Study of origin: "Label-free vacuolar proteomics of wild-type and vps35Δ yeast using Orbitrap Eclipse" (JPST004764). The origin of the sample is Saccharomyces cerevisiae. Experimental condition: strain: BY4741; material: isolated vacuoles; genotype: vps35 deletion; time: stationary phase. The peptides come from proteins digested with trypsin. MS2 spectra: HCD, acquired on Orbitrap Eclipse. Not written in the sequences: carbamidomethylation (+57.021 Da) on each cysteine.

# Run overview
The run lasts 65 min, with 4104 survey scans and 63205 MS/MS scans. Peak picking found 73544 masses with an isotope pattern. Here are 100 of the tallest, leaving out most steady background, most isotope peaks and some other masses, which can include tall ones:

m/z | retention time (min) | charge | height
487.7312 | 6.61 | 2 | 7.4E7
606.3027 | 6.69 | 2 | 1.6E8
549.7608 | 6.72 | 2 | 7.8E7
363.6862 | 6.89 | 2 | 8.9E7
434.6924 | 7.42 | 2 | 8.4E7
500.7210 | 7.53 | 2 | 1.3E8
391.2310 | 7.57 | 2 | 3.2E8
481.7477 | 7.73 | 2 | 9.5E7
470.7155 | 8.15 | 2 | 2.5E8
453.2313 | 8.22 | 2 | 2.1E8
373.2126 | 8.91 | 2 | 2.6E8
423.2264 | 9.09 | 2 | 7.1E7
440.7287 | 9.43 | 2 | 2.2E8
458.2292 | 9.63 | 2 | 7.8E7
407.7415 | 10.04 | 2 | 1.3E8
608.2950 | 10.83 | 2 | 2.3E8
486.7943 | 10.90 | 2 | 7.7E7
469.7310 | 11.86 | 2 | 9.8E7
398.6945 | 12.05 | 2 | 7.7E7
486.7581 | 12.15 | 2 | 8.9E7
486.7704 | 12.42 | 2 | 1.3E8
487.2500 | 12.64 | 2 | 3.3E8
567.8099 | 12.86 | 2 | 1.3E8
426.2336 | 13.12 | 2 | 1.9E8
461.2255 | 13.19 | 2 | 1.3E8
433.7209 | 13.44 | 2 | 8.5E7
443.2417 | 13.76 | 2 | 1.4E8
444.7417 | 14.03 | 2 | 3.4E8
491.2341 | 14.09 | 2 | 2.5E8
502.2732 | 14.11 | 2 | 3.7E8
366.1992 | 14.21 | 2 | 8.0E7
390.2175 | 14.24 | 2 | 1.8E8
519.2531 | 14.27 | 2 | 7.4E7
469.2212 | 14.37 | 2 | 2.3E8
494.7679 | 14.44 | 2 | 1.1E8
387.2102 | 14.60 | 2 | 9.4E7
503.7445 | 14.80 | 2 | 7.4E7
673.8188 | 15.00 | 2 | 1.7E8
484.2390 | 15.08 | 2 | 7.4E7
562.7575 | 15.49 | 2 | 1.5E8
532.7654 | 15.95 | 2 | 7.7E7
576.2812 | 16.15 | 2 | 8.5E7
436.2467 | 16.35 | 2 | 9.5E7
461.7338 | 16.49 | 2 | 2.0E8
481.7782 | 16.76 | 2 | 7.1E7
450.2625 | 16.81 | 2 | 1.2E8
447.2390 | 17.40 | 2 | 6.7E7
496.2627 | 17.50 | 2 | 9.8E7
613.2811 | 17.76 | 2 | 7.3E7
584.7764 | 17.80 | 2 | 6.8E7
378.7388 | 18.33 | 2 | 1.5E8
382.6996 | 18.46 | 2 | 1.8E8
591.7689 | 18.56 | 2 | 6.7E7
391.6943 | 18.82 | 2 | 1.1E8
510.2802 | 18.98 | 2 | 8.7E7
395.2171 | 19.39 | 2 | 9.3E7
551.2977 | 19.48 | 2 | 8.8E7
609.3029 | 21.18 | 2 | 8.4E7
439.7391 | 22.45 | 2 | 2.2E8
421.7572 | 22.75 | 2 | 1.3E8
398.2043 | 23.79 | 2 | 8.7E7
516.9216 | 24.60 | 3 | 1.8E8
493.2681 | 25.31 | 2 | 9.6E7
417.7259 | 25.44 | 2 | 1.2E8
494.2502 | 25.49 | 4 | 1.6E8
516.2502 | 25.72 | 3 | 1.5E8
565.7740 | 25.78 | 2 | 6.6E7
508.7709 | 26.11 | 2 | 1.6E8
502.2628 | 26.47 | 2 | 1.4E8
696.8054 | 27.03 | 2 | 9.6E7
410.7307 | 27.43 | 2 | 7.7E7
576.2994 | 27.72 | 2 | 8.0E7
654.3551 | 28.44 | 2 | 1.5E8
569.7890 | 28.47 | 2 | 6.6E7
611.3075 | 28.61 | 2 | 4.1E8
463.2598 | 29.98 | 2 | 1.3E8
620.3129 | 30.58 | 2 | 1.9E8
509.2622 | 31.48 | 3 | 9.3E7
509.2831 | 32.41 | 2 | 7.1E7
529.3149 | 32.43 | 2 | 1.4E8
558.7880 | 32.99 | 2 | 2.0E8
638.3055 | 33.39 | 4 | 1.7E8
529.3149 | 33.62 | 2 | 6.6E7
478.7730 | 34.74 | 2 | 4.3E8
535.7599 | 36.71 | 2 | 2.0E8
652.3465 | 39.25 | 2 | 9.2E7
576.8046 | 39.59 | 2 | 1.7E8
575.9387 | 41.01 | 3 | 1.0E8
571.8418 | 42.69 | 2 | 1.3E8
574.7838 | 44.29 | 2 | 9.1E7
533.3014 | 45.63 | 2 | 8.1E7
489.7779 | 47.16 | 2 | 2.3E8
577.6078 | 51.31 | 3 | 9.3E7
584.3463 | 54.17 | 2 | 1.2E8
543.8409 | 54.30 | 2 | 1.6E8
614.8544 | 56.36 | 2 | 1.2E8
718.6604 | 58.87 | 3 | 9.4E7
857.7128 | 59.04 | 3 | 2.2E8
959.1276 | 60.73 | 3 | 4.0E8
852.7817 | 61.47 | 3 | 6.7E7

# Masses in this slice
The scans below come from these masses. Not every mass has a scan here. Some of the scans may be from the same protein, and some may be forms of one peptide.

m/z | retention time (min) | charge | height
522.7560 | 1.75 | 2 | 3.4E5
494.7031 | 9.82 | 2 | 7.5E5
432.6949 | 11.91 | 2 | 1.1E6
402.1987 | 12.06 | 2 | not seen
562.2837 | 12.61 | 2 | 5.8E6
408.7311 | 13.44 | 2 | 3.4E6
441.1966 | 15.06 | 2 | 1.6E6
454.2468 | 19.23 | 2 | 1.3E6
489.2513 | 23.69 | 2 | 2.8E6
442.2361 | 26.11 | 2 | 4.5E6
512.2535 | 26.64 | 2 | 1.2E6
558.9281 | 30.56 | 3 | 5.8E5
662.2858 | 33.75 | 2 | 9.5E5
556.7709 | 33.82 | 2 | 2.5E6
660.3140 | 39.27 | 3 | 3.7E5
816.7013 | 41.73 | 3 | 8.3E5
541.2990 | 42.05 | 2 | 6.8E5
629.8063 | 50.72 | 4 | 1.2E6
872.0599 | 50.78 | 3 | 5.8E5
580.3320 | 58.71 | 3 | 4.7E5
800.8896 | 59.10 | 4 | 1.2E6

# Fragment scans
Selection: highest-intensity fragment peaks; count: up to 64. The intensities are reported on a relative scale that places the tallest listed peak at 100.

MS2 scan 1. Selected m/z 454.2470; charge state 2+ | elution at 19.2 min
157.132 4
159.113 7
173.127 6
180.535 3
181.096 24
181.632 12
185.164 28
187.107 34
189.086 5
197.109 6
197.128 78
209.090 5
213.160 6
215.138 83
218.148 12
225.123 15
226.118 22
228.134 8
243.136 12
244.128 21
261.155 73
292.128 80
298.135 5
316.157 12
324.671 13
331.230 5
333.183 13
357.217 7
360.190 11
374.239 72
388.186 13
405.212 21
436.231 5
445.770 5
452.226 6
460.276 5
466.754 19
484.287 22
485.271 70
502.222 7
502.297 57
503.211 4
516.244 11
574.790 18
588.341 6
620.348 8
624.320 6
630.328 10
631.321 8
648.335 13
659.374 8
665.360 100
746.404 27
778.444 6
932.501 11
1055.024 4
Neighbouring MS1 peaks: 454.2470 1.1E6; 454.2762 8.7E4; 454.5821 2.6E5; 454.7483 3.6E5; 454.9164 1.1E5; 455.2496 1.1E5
Best candidate: ELYQINK, probability 99%
Source protein: Vacuolar protein-sorting-associated protein 24 (VPS24, P36095)
Interpreted peaks:
  215.138 a2
  225.123 b2-H2O
  228.134 internal-IN
  243.136 b2
  244.128 y2-NH3
  261.155 y2
  292.128 internal-YQ
  324.671 y5-NH3²⁺
  333.183 y5²⁺
  374.239 y3
  388.186 b3-H2O
  405.212 internal-LYQ
  484.287 y4-H2O
  485.271 y4-NH3
  502.297 y4
  516.244 b4-H2O
  648.335 y5-NH3
  665.360 y5
  778.444 y6

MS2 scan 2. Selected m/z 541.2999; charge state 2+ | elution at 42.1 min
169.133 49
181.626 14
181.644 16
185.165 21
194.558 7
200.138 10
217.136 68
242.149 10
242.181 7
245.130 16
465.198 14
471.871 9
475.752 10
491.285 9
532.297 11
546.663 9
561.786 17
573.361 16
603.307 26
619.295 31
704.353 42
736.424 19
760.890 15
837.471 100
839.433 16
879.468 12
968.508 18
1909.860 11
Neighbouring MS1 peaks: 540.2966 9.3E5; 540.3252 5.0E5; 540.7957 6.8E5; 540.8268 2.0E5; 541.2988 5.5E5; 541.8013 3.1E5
Best candidate: IMTYAEILK, probability 99%
Source protein: Uncharacterized transporter YDR338C (YDR338C, Q05497)
Interpreted peaks:
  217.136 a2
  245.130 b2
  465.198 internal-TYAE
  475.752 y8-H2O²⁺
  532.297 parent-H2O²⁺
  573.361 y5
  736.424 y6
  837.471 y7
  968.508 y8

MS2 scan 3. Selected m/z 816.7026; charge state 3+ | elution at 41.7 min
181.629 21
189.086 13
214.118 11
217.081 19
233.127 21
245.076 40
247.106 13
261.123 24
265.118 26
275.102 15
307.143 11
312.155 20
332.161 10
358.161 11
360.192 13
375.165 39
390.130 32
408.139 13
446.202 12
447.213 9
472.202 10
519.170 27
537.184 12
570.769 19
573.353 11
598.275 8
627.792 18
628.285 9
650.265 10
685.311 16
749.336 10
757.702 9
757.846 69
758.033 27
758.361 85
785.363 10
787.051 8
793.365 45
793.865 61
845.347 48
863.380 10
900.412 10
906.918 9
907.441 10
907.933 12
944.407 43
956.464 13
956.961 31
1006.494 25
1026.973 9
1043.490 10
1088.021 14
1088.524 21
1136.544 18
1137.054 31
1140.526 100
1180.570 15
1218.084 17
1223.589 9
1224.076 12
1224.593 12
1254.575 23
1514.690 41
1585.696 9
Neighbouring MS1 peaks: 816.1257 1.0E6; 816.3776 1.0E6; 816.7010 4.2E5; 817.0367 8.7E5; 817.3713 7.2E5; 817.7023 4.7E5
Best candidate: EYDELNVAPYNPVVCSGPHCK, probability 99%
Source protein: Protein transport protein SEC23 (SEC23, P15303)
Interpreted peaks:
  214.118 internal-NV
  217.081 internal-DE-CO
  233.127 internal-PY-CO
  245.076 internal-DE
  261.123 internal-PY
  265.118 a2
  275.102 b2-H2O
  307.143 y2
  332.161 internal-APY
  358.161 internal-DEL
  375.165 internal-PYN
  390.130 b3-H2O
  408.139 b3
  446.202 internal-APYN
  472.202 internal-DELN
  519.170 b4-H2O
  537.184 b4
  570.769 y10²⁺
  598.275 y5
  627.792 y11²⁺
  650.265 b5
  685.311 y6
  749.336 y13-NH3²⁺
  757.846 y13²⁺
  793.365 y14²⁺
  793.865 y14²⁺ 13C
  845.347 y7
  863.380 b7
  944.407 y8
  956.464 y17²⁺
  1043.490 y9
  1140.526 y10
  1254.575 y11
  1514.690 y13

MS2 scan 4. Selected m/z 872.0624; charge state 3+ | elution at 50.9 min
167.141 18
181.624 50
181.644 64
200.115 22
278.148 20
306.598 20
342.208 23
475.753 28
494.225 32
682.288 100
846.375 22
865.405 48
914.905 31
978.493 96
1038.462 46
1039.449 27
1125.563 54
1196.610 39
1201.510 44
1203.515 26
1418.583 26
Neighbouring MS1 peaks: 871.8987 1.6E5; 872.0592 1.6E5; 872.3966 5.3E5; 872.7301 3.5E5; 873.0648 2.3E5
Best candidate: VAANGHTVDIFAGCYDQIGMSEMK, probability 90%
Source protein: Protein transport protein SEC23 (SEC23, P15303)
Interpreted peaks:
  278.148 y2
  494.225 y4
  682.288 y6
  846.375 b16²⁺
  865.405 b9
  978.493 b10
  1038.462 y9
  1125.563 b11
  1196.610 b12
  1201.510 y10
  1418.583 y12

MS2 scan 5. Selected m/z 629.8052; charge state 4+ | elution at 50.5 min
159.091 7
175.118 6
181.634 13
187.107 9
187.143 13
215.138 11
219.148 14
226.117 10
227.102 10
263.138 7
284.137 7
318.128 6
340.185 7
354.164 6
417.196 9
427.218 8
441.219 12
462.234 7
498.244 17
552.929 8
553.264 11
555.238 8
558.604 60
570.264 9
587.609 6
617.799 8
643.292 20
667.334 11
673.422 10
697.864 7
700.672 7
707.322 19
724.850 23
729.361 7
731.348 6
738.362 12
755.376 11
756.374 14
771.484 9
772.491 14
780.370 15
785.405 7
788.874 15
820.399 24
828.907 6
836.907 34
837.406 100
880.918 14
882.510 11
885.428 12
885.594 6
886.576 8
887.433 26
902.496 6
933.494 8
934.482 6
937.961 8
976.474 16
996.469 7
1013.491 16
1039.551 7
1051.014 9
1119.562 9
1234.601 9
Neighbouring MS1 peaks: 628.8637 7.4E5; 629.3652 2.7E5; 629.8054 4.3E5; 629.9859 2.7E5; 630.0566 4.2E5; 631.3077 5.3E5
Best candidate: VSETPELSPQDVDWILHEHER, probability 99%
Source protein: Uncharacterized transporter YDR338C (YDR338C, Q05497)
Interpreted peaks:
  159.091 imm. W
  175.118 y1
  187.107 b2
  226.117 internal-PQ
  227.102 internal-PE
  318.128 internal-SET
  340.185 internal-PEL
  354.164 y5²⁺
  417.196 b4
  427.218 internal-PELS
  441.219 y3
  555.238 internal-PQDVD
  558.604 y13³⁺
  570.264 y4
  587.609 y14³⁺
  617.799 y9²⁺
  643.292 b6
  667.334 y10²⁺
  700.672 y17³⁺
  707.322 y5
  724.850 y11²⁺
  738.362 b19³⁺
  756.374 b7
  780.370 y12-NH3²⁺
  788.874 y12²⁺
  820.399 y6
  837.406 y13²⁺
  880.918 y14²⁺
  933.494 y7
  1119.562 y8
  1234.601 y9

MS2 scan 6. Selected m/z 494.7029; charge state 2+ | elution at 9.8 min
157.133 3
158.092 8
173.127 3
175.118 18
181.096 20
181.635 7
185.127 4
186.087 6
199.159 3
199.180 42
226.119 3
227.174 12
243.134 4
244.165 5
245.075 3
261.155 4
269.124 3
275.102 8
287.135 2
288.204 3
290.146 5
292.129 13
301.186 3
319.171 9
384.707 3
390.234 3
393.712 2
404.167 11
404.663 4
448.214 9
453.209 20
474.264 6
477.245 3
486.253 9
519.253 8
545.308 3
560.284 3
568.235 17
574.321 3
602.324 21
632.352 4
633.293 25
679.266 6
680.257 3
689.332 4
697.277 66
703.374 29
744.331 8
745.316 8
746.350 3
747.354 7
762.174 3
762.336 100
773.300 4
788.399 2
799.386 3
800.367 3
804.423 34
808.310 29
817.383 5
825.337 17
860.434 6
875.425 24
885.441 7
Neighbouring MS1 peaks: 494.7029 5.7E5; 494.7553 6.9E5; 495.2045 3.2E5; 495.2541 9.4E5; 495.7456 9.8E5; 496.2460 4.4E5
Best candidate: YQEDYDR, probability 99%
Source protein: Protein BIG1 (BIG1, P38813)
Interpreted peaks:
  158.092 y1-NH3
  175.118 y1
  275.102 b2-NH3
  290.146 y2
  292.129 b2
  404.167 y6-H2O²⁺
  404.663 y6-NH3²⁺
  453.209 y3
  568.235 y4
  679.266 y5-H2O
  680.257 y5-NH3
  697.277 y5
  808.310 y6-NH3
  825.337 y6
Likely co-fragmented peptide: NATTGAGELR, charge 2, m/z 495.25; its peaks: b2 186.087, b3 287.135, y2 288.204, y4 474.264, y6 602.324, y7 703.374, y8 804.423

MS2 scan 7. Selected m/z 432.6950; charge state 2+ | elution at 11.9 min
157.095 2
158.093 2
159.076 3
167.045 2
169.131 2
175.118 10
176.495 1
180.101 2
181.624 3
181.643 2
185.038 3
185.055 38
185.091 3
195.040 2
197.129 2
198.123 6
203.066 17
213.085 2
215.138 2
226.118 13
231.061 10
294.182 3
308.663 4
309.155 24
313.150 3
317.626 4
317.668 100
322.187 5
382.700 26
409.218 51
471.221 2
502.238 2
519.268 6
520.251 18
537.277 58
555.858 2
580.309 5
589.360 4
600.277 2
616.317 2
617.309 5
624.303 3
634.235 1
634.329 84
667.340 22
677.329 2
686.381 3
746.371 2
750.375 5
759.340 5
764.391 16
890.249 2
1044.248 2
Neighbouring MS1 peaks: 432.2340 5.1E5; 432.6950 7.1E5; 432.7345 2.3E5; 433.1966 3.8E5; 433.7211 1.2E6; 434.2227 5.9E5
Best candidate: DDPQSFR, probability 99%
Source protein: Protein transport protein SEC23 (SEC23, P15303)
Interpreted peaks:
  158.093 y1-NH3
  175.118 y1
  185.091 internal-DP-CO
  198.123 internal-PQ-CO
  203.066 a2
  213.085 internal-DP
  226.118 internal-PQ
  231.061 b2
  308.663 y5-H2O²⁺
  309.155 y5-NH3²⁺
  313.150 internal-PQS
  317.668 y5²⁺
  322.187 y2
  409.218 y3
  519.268 y4-H2O
  520.251 y4-NH3
  537.277 y4
  616.317 y5-H2O
  617.309 y5-NH3
  634.329 y5

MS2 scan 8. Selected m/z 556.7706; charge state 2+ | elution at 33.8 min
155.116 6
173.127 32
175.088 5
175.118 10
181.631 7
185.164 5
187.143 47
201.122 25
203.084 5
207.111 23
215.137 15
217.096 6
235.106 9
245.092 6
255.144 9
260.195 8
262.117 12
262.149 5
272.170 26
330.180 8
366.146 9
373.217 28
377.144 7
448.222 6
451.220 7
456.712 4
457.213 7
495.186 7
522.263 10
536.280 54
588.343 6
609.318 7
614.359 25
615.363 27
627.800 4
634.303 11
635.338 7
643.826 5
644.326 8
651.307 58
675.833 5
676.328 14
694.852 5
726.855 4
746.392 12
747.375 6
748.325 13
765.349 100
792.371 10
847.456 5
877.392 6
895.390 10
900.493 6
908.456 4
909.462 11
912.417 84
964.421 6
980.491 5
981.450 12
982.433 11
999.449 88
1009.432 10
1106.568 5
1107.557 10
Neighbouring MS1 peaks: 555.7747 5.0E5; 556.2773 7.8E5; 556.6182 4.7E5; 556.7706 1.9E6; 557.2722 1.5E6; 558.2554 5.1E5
Best candidate: LSFNDYTPR, probability 99%
Source protein: Protein BIG1 (BIG1, P38813)
Interpreted peaks:
  173.127 a2
  175.118 y1
  201.122 b2
  207.111 internal-SF-CO
  217.096 internal-SF-H2O
  235.106 internal-SF
  255.144 y2-NH3
  262.117 internal-FN
  272.170 y2
  330.180 b3-H2O
  373.217 y3
  377.144 internal-FND
  456.712 y7²⁺
  536.280 y4
  651.307 y5
  748.325 y6-NH3
  765.349 y6
  895.390 y7-NH3
  912.417 y7
  999.449 y8

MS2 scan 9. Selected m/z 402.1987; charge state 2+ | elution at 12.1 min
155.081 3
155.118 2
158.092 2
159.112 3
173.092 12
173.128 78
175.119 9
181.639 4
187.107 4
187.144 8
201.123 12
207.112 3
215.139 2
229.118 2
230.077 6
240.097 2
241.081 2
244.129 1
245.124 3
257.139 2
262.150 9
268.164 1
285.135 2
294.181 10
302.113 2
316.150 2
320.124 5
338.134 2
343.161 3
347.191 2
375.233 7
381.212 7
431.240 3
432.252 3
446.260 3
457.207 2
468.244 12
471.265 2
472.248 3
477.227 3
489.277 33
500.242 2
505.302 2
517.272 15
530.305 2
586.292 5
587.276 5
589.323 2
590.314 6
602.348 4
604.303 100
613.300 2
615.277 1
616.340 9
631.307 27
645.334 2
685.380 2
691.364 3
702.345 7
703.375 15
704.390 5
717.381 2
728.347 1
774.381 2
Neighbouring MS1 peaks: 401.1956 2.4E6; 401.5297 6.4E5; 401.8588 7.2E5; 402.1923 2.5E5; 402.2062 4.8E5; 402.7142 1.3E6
Best candidate: TAYSSFK, probability 99%
Source protein: Protein PER1 (PER1, P25625)
Interpreted peaks:
  155.081 b2-H2O
  173.092 b2
  294.181 y2
  343.161 y6-NH3²⁺
  381.212 y3
  468.244 y4
  613.300 y5-H2O
  631.307 y5
  702.345 y6
Likely co-fragmented peptide: TAEQEDVHFK, charge 3, m/z 401.86; its peaks: y3 431.240, y4 530.305, y5 645.334, y6 774.381

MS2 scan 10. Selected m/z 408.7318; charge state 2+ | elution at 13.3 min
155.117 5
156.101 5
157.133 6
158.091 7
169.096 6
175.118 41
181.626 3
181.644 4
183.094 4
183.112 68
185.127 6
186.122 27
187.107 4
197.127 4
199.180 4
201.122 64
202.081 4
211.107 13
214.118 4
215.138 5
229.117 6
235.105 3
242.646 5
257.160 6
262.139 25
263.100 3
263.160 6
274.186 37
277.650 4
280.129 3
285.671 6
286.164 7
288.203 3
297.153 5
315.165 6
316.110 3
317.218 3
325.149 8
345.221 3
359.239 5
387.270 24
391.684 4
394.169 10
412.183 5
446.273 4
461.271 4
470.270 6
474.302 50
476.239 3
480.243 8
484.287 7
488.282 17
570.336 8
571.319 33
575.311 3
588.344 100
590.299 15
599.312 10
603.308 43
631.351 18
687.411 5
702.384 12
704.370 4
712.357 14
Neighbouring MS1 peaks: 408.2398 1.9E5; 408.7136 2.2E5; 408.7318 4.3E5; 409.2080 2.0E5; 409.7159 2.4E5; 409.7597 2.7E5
Best candidate: EVNSLVR, probability 99%
Source protein: Vacuolar protein-sorting-associated protein 24 (VPS24, P36095)
Interpreted peaks:
  158.091 y1-NH3
  175.118 y1
  186.122 internal-VN-CO
  201.122 a2
  202.081 internal-NS
  211.107 b2-H2O
  214.118 internal-VN
  229.117 b2
  257.160 y2-NH3
  274.186 y2
  285.671 y5-H2O²⁺
  286.164 y5-NH3²⁺
  315.165 a3
  325.149 b3-H2O
  387.270 y3
  412.183 b4-H2O
  474.302 y4
  570.336 y5-H2O
  571.319 y5-NH3
  588.344 y5
  687.411 y6

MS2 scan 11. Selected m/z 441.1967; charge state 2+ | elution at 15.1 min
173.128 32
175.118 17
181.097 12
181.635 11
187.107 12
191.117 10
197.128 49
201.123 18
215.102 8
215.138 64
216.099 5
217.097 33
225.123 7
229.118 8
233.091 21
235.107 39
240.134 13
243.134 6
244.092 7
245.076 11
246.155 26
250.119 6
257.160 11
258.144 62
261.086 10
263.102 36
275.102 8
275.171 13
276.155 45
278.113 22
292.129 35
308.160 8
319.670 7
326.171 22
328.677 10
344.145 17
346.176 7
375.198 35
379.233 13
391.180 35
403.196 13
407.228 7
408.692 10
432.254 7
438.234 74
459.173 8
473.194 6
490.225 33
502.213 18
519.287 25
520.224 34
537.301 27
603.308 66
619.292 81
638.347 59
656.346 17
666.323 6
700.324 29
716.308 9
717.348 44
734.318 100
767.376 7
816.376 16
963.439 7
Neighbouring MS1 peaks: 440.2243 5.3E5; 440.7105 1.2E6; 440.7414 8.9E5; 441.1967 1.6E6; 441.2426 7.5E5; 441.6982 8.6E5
Best candidate: FDVEDEK, probability 99%
Source protein: HSP70 co-chaperone SNL1 (SNL1, P40548)
Interpreted peaks:
  235.107 a2
  258.144 y2-H2O
  263.102 b2
  276.155 y2
  344.145 internal-DVE
  391.180 y3
  459.173 internal-DVED
  502.213 y4-H2O
  520.224 y4
  619.292 y5
  716.308 y6-H2O
  734.318 y6

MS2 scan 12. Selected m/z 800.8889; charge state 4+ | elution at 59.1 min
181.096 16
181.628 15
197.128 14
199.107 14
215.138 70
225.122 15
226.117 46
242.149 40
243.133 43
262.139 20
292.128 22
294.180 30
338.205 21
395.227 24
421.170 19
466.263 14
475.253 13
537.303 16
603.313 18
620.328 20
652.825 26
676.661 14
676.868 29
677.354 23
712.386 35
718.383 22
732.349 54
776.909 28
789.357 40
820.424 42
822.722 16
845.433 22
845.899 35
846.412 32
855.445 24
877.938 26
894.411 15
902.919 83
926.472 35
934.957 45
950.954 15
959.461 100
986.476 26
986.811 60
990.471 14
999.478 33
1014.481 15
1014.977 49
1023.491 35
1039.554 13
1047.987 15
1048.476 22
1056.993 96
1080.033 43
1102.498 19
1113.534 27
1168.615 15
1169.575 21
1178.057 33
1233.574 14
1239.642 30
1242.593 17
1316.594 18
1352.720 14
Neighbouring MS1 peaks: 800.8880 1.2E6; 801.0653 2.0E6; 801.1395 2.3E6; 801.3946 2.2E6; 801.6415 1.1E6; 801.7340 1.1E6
Best candidate: GSVPTIYQEIDENDSEALAELAHSHVTFK, probability 99%
Source protein: Uncharacterized transporter YDR338C (YDR338C, Q05497)
Interpreted peaks:
  181.096 internal-PT-H2O
  197.128 internal-VP
  199.107 internal-PT
  215.138 internal-TI
  225.122 internal-EI-H2O
  226.117 b3-H2O
  243.133 internal-EI
  292.128 internal-YQ
  294.180 y2
  395.227 y3
  421.170 internal-YQE
  475.253 internal-PTIY
  537.303 b6-H2O
  603.313 internal-PTIYQ
  620.328 y11²⁺
  676.868 y12²⁺
  712.386 y13²⁺
  718.383 b7
  776.909 y14²⁺
  820.424 y15²⁺
  855.445 y7
  877.938 y16²⁺
  926.472 y8
  934.957 y17²⁺
  986.476 y26³⁺
  986.811 y26³⁺ 13C
  990.471 y18-H2O²⁺
  999.478 y18²⁺
  1039.554 y9
  1047.987 y19-H2O²⁺
  1048.476 y19-NH3²⁺
  1056.993 y19²⁺
  1113.534 y20²⁺
  1168.615 y10
  1178.057 y21²⁺
  1233.574 b23-NH3²⁺
  1239.642 y11
  1352.720 y12

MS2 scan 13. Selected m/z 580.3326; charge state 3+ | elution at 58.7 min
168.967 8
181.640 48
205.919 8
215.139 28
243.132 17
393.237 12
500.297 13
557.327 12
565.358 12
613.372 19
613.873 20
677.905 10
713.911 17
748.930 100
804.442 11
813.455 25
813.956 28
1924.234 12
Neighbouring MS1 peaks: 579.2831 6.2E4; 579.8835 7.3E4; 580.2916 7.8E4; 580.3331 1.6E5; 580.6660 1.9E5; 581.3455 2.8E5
Best candidate: LEAAELLVDRFPLPR, probability 90%
Source protein: Protein transport protein SEC23 (SEC23, P15303)
Interpreted peaks:
  215.139 a2
  243.132 b2
  393.237 y6²⁺
  500.297 y8²⁺
  613.372 y10²⁺
  613.873 y10²⁺ 13C
  677.905 y11²⁺
  748.930 y13²⁺
  804.442 y14-H2O²⁺
  813.455 y14²⁺
  813.956 y14²⁺ 13C

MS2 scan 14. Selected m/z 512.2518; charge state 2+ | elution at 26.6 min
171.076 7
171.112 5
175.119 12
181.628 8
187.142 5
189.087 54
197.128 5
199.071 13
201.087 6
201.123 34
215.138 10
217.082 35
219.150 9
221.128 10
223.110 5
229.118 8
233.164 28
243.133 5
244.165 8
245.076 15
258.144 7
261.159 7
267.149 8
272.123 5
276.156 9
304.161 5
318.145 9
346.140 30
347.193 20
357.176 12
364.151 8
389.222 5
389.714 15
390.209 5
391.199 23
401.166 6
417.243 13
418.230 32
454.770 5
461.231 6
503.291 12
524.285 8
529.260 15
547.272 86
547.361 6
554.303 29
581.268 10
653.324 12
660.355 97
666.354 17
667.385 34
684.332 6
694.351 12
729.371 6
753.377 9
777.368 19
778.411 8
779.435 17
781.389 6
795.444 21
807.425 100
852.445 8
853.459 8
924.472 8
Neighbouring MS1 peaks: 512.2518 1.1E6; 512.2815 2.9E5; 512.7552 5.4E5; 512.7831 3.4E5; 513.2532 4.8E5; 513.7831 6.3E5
Best candidate: DTFIEAAEK, probability 99%
Source protein: Protein BIG1 (BIG1, P38813)
Interpreted peaks:
  189.087 a2
  199.071 b2-H2O
  201.087 internal-EA
  215.138 internal-IE-CO
  217.082 b2
  233.164 internal-FI-CO
  243.133 internal-IE
  258.144 y2-H2O
  261.159 internal-FI
  272.123 internal-EAA
  276.156 y2
  346.140 b3-H2O
  347.193 y3
  364.151 b3
  401.166 internal-EAAE
  418.230 y4
  529.260 y5-H2O
  547.272 y5
  660.355 y6
  807.425 y7

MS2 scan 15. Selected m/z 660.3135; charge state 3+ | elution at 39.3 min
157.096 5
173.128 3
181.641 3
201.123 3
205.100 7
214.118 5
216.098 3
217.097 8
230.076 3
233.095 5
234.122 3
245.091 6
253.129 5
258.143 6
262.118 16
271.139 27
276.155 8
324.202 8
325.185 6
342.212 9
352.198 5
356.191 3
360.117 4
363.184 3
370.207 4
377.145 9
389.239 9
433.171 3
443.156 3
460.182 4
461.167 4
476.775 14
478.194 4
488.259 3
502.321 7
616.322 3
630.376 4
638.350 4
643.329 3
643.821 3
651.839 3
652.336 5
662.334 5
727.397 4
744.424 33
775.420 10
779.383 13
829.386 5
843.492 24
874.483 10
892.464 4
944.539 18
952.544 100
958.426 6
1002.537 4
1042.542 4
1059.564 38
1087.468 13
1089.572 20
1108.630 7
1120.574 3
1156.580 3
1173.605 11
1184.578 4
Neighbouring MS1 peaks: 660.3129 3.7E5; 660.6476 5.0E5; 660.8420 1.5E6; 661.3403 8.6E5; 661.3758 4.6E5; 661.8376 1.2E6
Best candidate: WRIDEEEEIYQFHGK, probability 90%
Source protein: Protein PER1 (PER1, P25625)
Interpreted peaks:
  488.259 y4
  616.322 y5
  779.383 y6
  829.386 b6
  892.464 y7
  958.426 b7
  1087.468 b8
Likely co-fragmented peptide: FNDTVNQLLEK, charge 2, m/z 660.84; its peaks: b2 262.118, y2 276.155, b3 377.145, y3 389.239, b4 478.194, y4 502.321, y6 744.424, y7 843.492, y8 944.539, y9 1059.564, y10 1173.605

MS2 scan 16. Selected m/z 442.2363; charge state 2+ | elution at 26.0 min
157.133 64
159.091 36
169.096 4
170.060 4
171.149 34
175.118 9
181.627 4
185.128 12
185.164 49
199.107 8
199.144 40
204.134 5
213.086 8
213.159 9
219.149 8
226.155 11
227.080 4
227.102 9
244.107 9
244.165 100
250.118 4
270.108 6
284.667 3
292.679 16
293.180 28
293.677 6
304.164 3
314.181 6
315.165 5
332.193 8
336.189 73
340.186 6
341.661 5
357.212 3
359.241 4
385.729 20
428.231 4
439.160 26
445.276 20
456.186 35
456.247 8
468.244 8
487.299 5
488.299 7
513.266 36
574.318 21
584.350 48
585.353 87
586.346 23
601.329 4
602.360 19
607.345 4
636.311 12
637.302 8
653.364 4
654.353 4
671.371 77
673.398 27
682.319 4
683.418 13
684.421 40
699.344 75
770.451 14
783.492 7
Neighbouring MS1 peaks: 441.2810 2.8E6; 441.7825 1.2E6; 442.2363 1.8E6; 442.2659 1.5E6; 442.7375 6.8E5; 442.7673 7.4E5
Best candidate: AIWGPDPK, probability 98%
Source protein: Vacuolar protein-sorting-associated protein 24 (VPS24, P36095)
Interpreted peaks:
  157.133 a2
  159.091 imm. W
  185.128 b2
  226.155 y2-H2O
  244.165 y2
  270.108 internal-GPD
  341.661 y6-NH3²⁺
  428.231 b4
  456.186 internal-WGPD
  456.247 y4
  513.266 y5
  682.319 y6-NH3
  699.344 y6

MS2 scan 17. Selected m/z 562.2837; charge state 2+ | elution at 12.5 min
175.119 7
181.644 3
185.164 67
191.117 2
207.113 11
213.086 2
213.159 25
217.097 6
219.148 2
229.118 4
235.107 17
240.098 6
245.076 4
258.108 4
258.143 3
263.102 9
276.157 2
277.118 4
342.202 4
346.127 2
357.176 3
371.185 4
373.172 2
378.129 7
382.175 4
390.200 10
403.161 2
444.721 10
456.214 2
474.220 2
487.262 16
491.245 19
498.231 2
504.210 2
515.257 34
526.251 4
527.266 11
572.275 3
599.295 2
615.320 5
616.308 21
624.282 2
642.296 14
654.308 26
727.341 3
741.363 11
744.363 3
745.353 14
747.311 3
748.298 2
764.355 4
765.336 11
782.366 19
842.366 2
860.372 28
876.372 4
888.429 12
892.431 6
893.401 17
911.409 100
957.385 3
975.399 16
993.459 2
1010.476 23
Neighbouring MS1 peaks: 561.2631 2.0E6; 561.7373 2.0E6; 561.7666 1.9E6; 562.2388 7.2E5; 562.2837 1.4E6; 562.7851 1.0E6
Best candidate: IVEQYTNEK, probability 99%
Source protein: Vacuolar protein-sorting-associated protein 24 (VPS24, P36095)
Interpreted peaks:
  185.164 a2
  213.159 b2
  229.118 internal-VE
  240.098 internal-EQ-H2O
  258.108 internal-EQ
  258.143 y2-H2O
  276.157 y2
  342.202 b3
  357.176 internal-VEQ
  373.172 y3-NH3
  390.200 y3
  474.220 y4-NH3
  491.245 y4
  654.308 y5
  764.355 y6-H2O
  765.336 y6-NH3
  782.366 y6
  893.401 y7-H2O
  911.409 y7
  993.459 y8-NH3
  1010.476 y8

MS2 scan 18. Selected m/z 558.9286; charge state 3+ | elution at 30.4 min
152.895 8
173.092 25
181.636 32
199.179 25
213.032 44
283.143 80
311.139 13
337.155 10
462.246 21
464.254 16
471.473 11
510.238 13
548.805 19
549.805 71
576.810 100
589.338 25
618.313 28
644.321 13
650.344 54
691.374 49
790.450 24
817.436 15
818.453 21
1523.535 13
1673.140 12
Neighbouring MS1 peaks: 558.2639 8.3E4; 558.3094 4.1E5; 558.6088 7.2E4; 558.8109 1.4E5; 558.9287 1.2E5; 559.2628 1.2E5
Best candidate: no peptide assigned

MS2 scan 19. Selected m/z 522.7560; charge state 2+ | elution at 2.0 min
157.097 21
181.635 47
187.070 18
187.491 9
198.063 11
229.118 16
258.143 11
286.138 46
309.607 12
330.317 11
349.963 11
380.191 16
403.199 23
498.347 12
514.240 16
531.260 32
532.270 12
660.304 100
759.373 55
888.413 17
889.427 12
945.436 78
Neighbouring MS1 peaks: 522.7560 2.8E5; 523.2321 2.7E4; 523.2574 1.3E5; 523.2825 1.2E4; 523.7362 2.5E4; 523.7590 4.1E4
Best candidate: VGEVEQNNR, probability 99%
Source protein: Protein BIG1 (BIG1, P38813)
Interpreted peaks:
  157.097 b2
  187.070 internal-GE
  229.118 internal-EV
  258.143 a3
  286.138 b3
  380.191 y6²⁺
  403.199 y3
  514.240 parent-NH3²⁺
  531.260 y4
  660.304 y5
  759.373 y6
  888.413 y7
  945.436 y8

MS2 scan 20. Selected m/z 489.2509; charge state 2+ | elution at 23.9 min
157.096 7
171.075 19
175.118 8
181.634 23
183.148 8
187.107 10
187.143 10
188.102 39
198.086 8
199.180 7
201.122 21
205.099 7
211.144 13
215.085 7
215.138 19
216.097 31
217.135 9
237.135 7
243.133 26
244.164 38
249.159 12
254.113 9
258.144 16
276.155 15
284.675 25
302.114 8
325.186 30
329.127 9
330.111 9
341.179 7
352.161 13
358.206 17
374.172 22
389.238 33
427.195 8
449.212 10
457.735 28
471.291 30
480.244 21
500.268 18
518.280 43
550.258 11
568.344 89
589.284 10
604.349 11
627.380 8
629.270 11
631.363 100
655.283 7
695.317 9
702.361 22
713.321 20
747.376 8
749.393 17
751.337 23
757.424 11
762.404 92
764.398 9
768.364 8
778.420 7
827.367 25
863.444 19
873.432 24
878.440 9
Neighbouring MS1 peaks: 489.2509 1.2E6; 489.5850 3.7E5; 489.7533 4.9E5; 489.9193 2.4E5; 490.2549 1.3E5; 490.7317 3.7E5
Best candidate: NTMIELEK, probability 99%
Source protein: Vacuolar protein-sorting-associated protein 24 (VPS24, P36095)
Interpreted peaks:
  188.102 a2
  198.086 b2-H2O
  216.097 b2
  258.144 y2-H2O
  276.155 y2
  329.127 b3-H2O
  330.111 b3-NH3
  374.172 internal-MIE
  389.238 y3
  480.244 parent-H2O²⁺
  500.268 y4-H2O
  518.280 y4
  631.363 y5
  762.404 y6
  863.444 y7

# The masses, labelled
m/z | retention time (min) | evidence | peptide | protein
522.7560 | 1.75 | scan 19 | VGEVEQNNR | BIG1
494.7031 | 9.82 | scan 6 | YQEDYDR | BIG1
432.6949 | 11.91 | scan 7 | DDPQSFR | SEC23
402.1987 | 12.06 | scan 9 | TAYSSFK | PER1
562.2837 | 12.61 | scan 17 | IVEQYTNEK | VPS24
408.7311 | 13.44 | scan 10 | EVNSLVR | VPS24
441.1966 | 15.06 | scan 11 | FDVEDEK | SNL1
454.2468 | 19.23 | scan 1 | ELYQINK | VPS24
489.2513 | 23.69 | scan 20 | NTMIELEK | VPS24
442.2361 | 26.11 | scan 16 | AIWGPDPK | VPS24
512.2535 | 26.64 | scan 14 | DTFIEAAEK | BIG1
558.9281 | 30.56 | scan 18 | no label | -
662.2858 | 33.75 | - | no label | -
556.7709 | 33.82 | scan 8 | LSFNDYTPR | BIG1
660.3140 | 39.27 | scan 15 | WRIDEEEEIYQFHGK | PER1
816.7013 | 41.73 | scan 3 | EYDELNVAPYNPVVCSGPHCK | SEC23
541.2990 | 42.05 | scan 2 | IMTYAEILK | YDR338C
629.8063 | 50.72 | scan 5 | VSETPELSPQDVDWILHEHER | YDR338C
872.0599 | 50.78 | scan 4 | VAANGHTVDIFAGCYDQIGMSEMK | SEC23
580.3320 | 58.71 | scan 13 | LEAAELLVDRFPLPR | SEC23
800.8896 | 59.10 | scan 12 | GSVPTIYQEIDENDSEALAELAHSHVTFK | YDR338C

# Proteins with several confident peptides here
- Scans 1, 10, 16, 17 and 20: 5 peptides of Vacuolar protein-sorting-associated protein 24 (VPS24, P36095). These scans cover residues 7-14, 67-73, 114-120, 126-133 and 170-178 of its 224 residues.
- Scans 2, 5 and 12: 3 peptides of Uncharacterized transporter YDR338C (YDR338C, Q05497). These scans cover residues 106-126, 198-226 and 659-667 of its 695 residues.
- Scans 3, 4, 7 and 13: 4 peptides of Protein transport protein SEC23 (SEC23, P15303). These scans cover residues 42-62, 336-359, 569-575 and 696-710 of its 768 residues.
- Scans 6, 8, 14 and 19: 4 peptides of Protein BIG1 (BIG1, P38813). These scans cover residues 44-50, 57-65, 231-239 and 246-254 of its 335 residues.
- Scans 9 and 15: 2 peptides of Protein PER1 (PER1, P25625). These scans cover residues 90-104 and 282-288 of its 357 residues.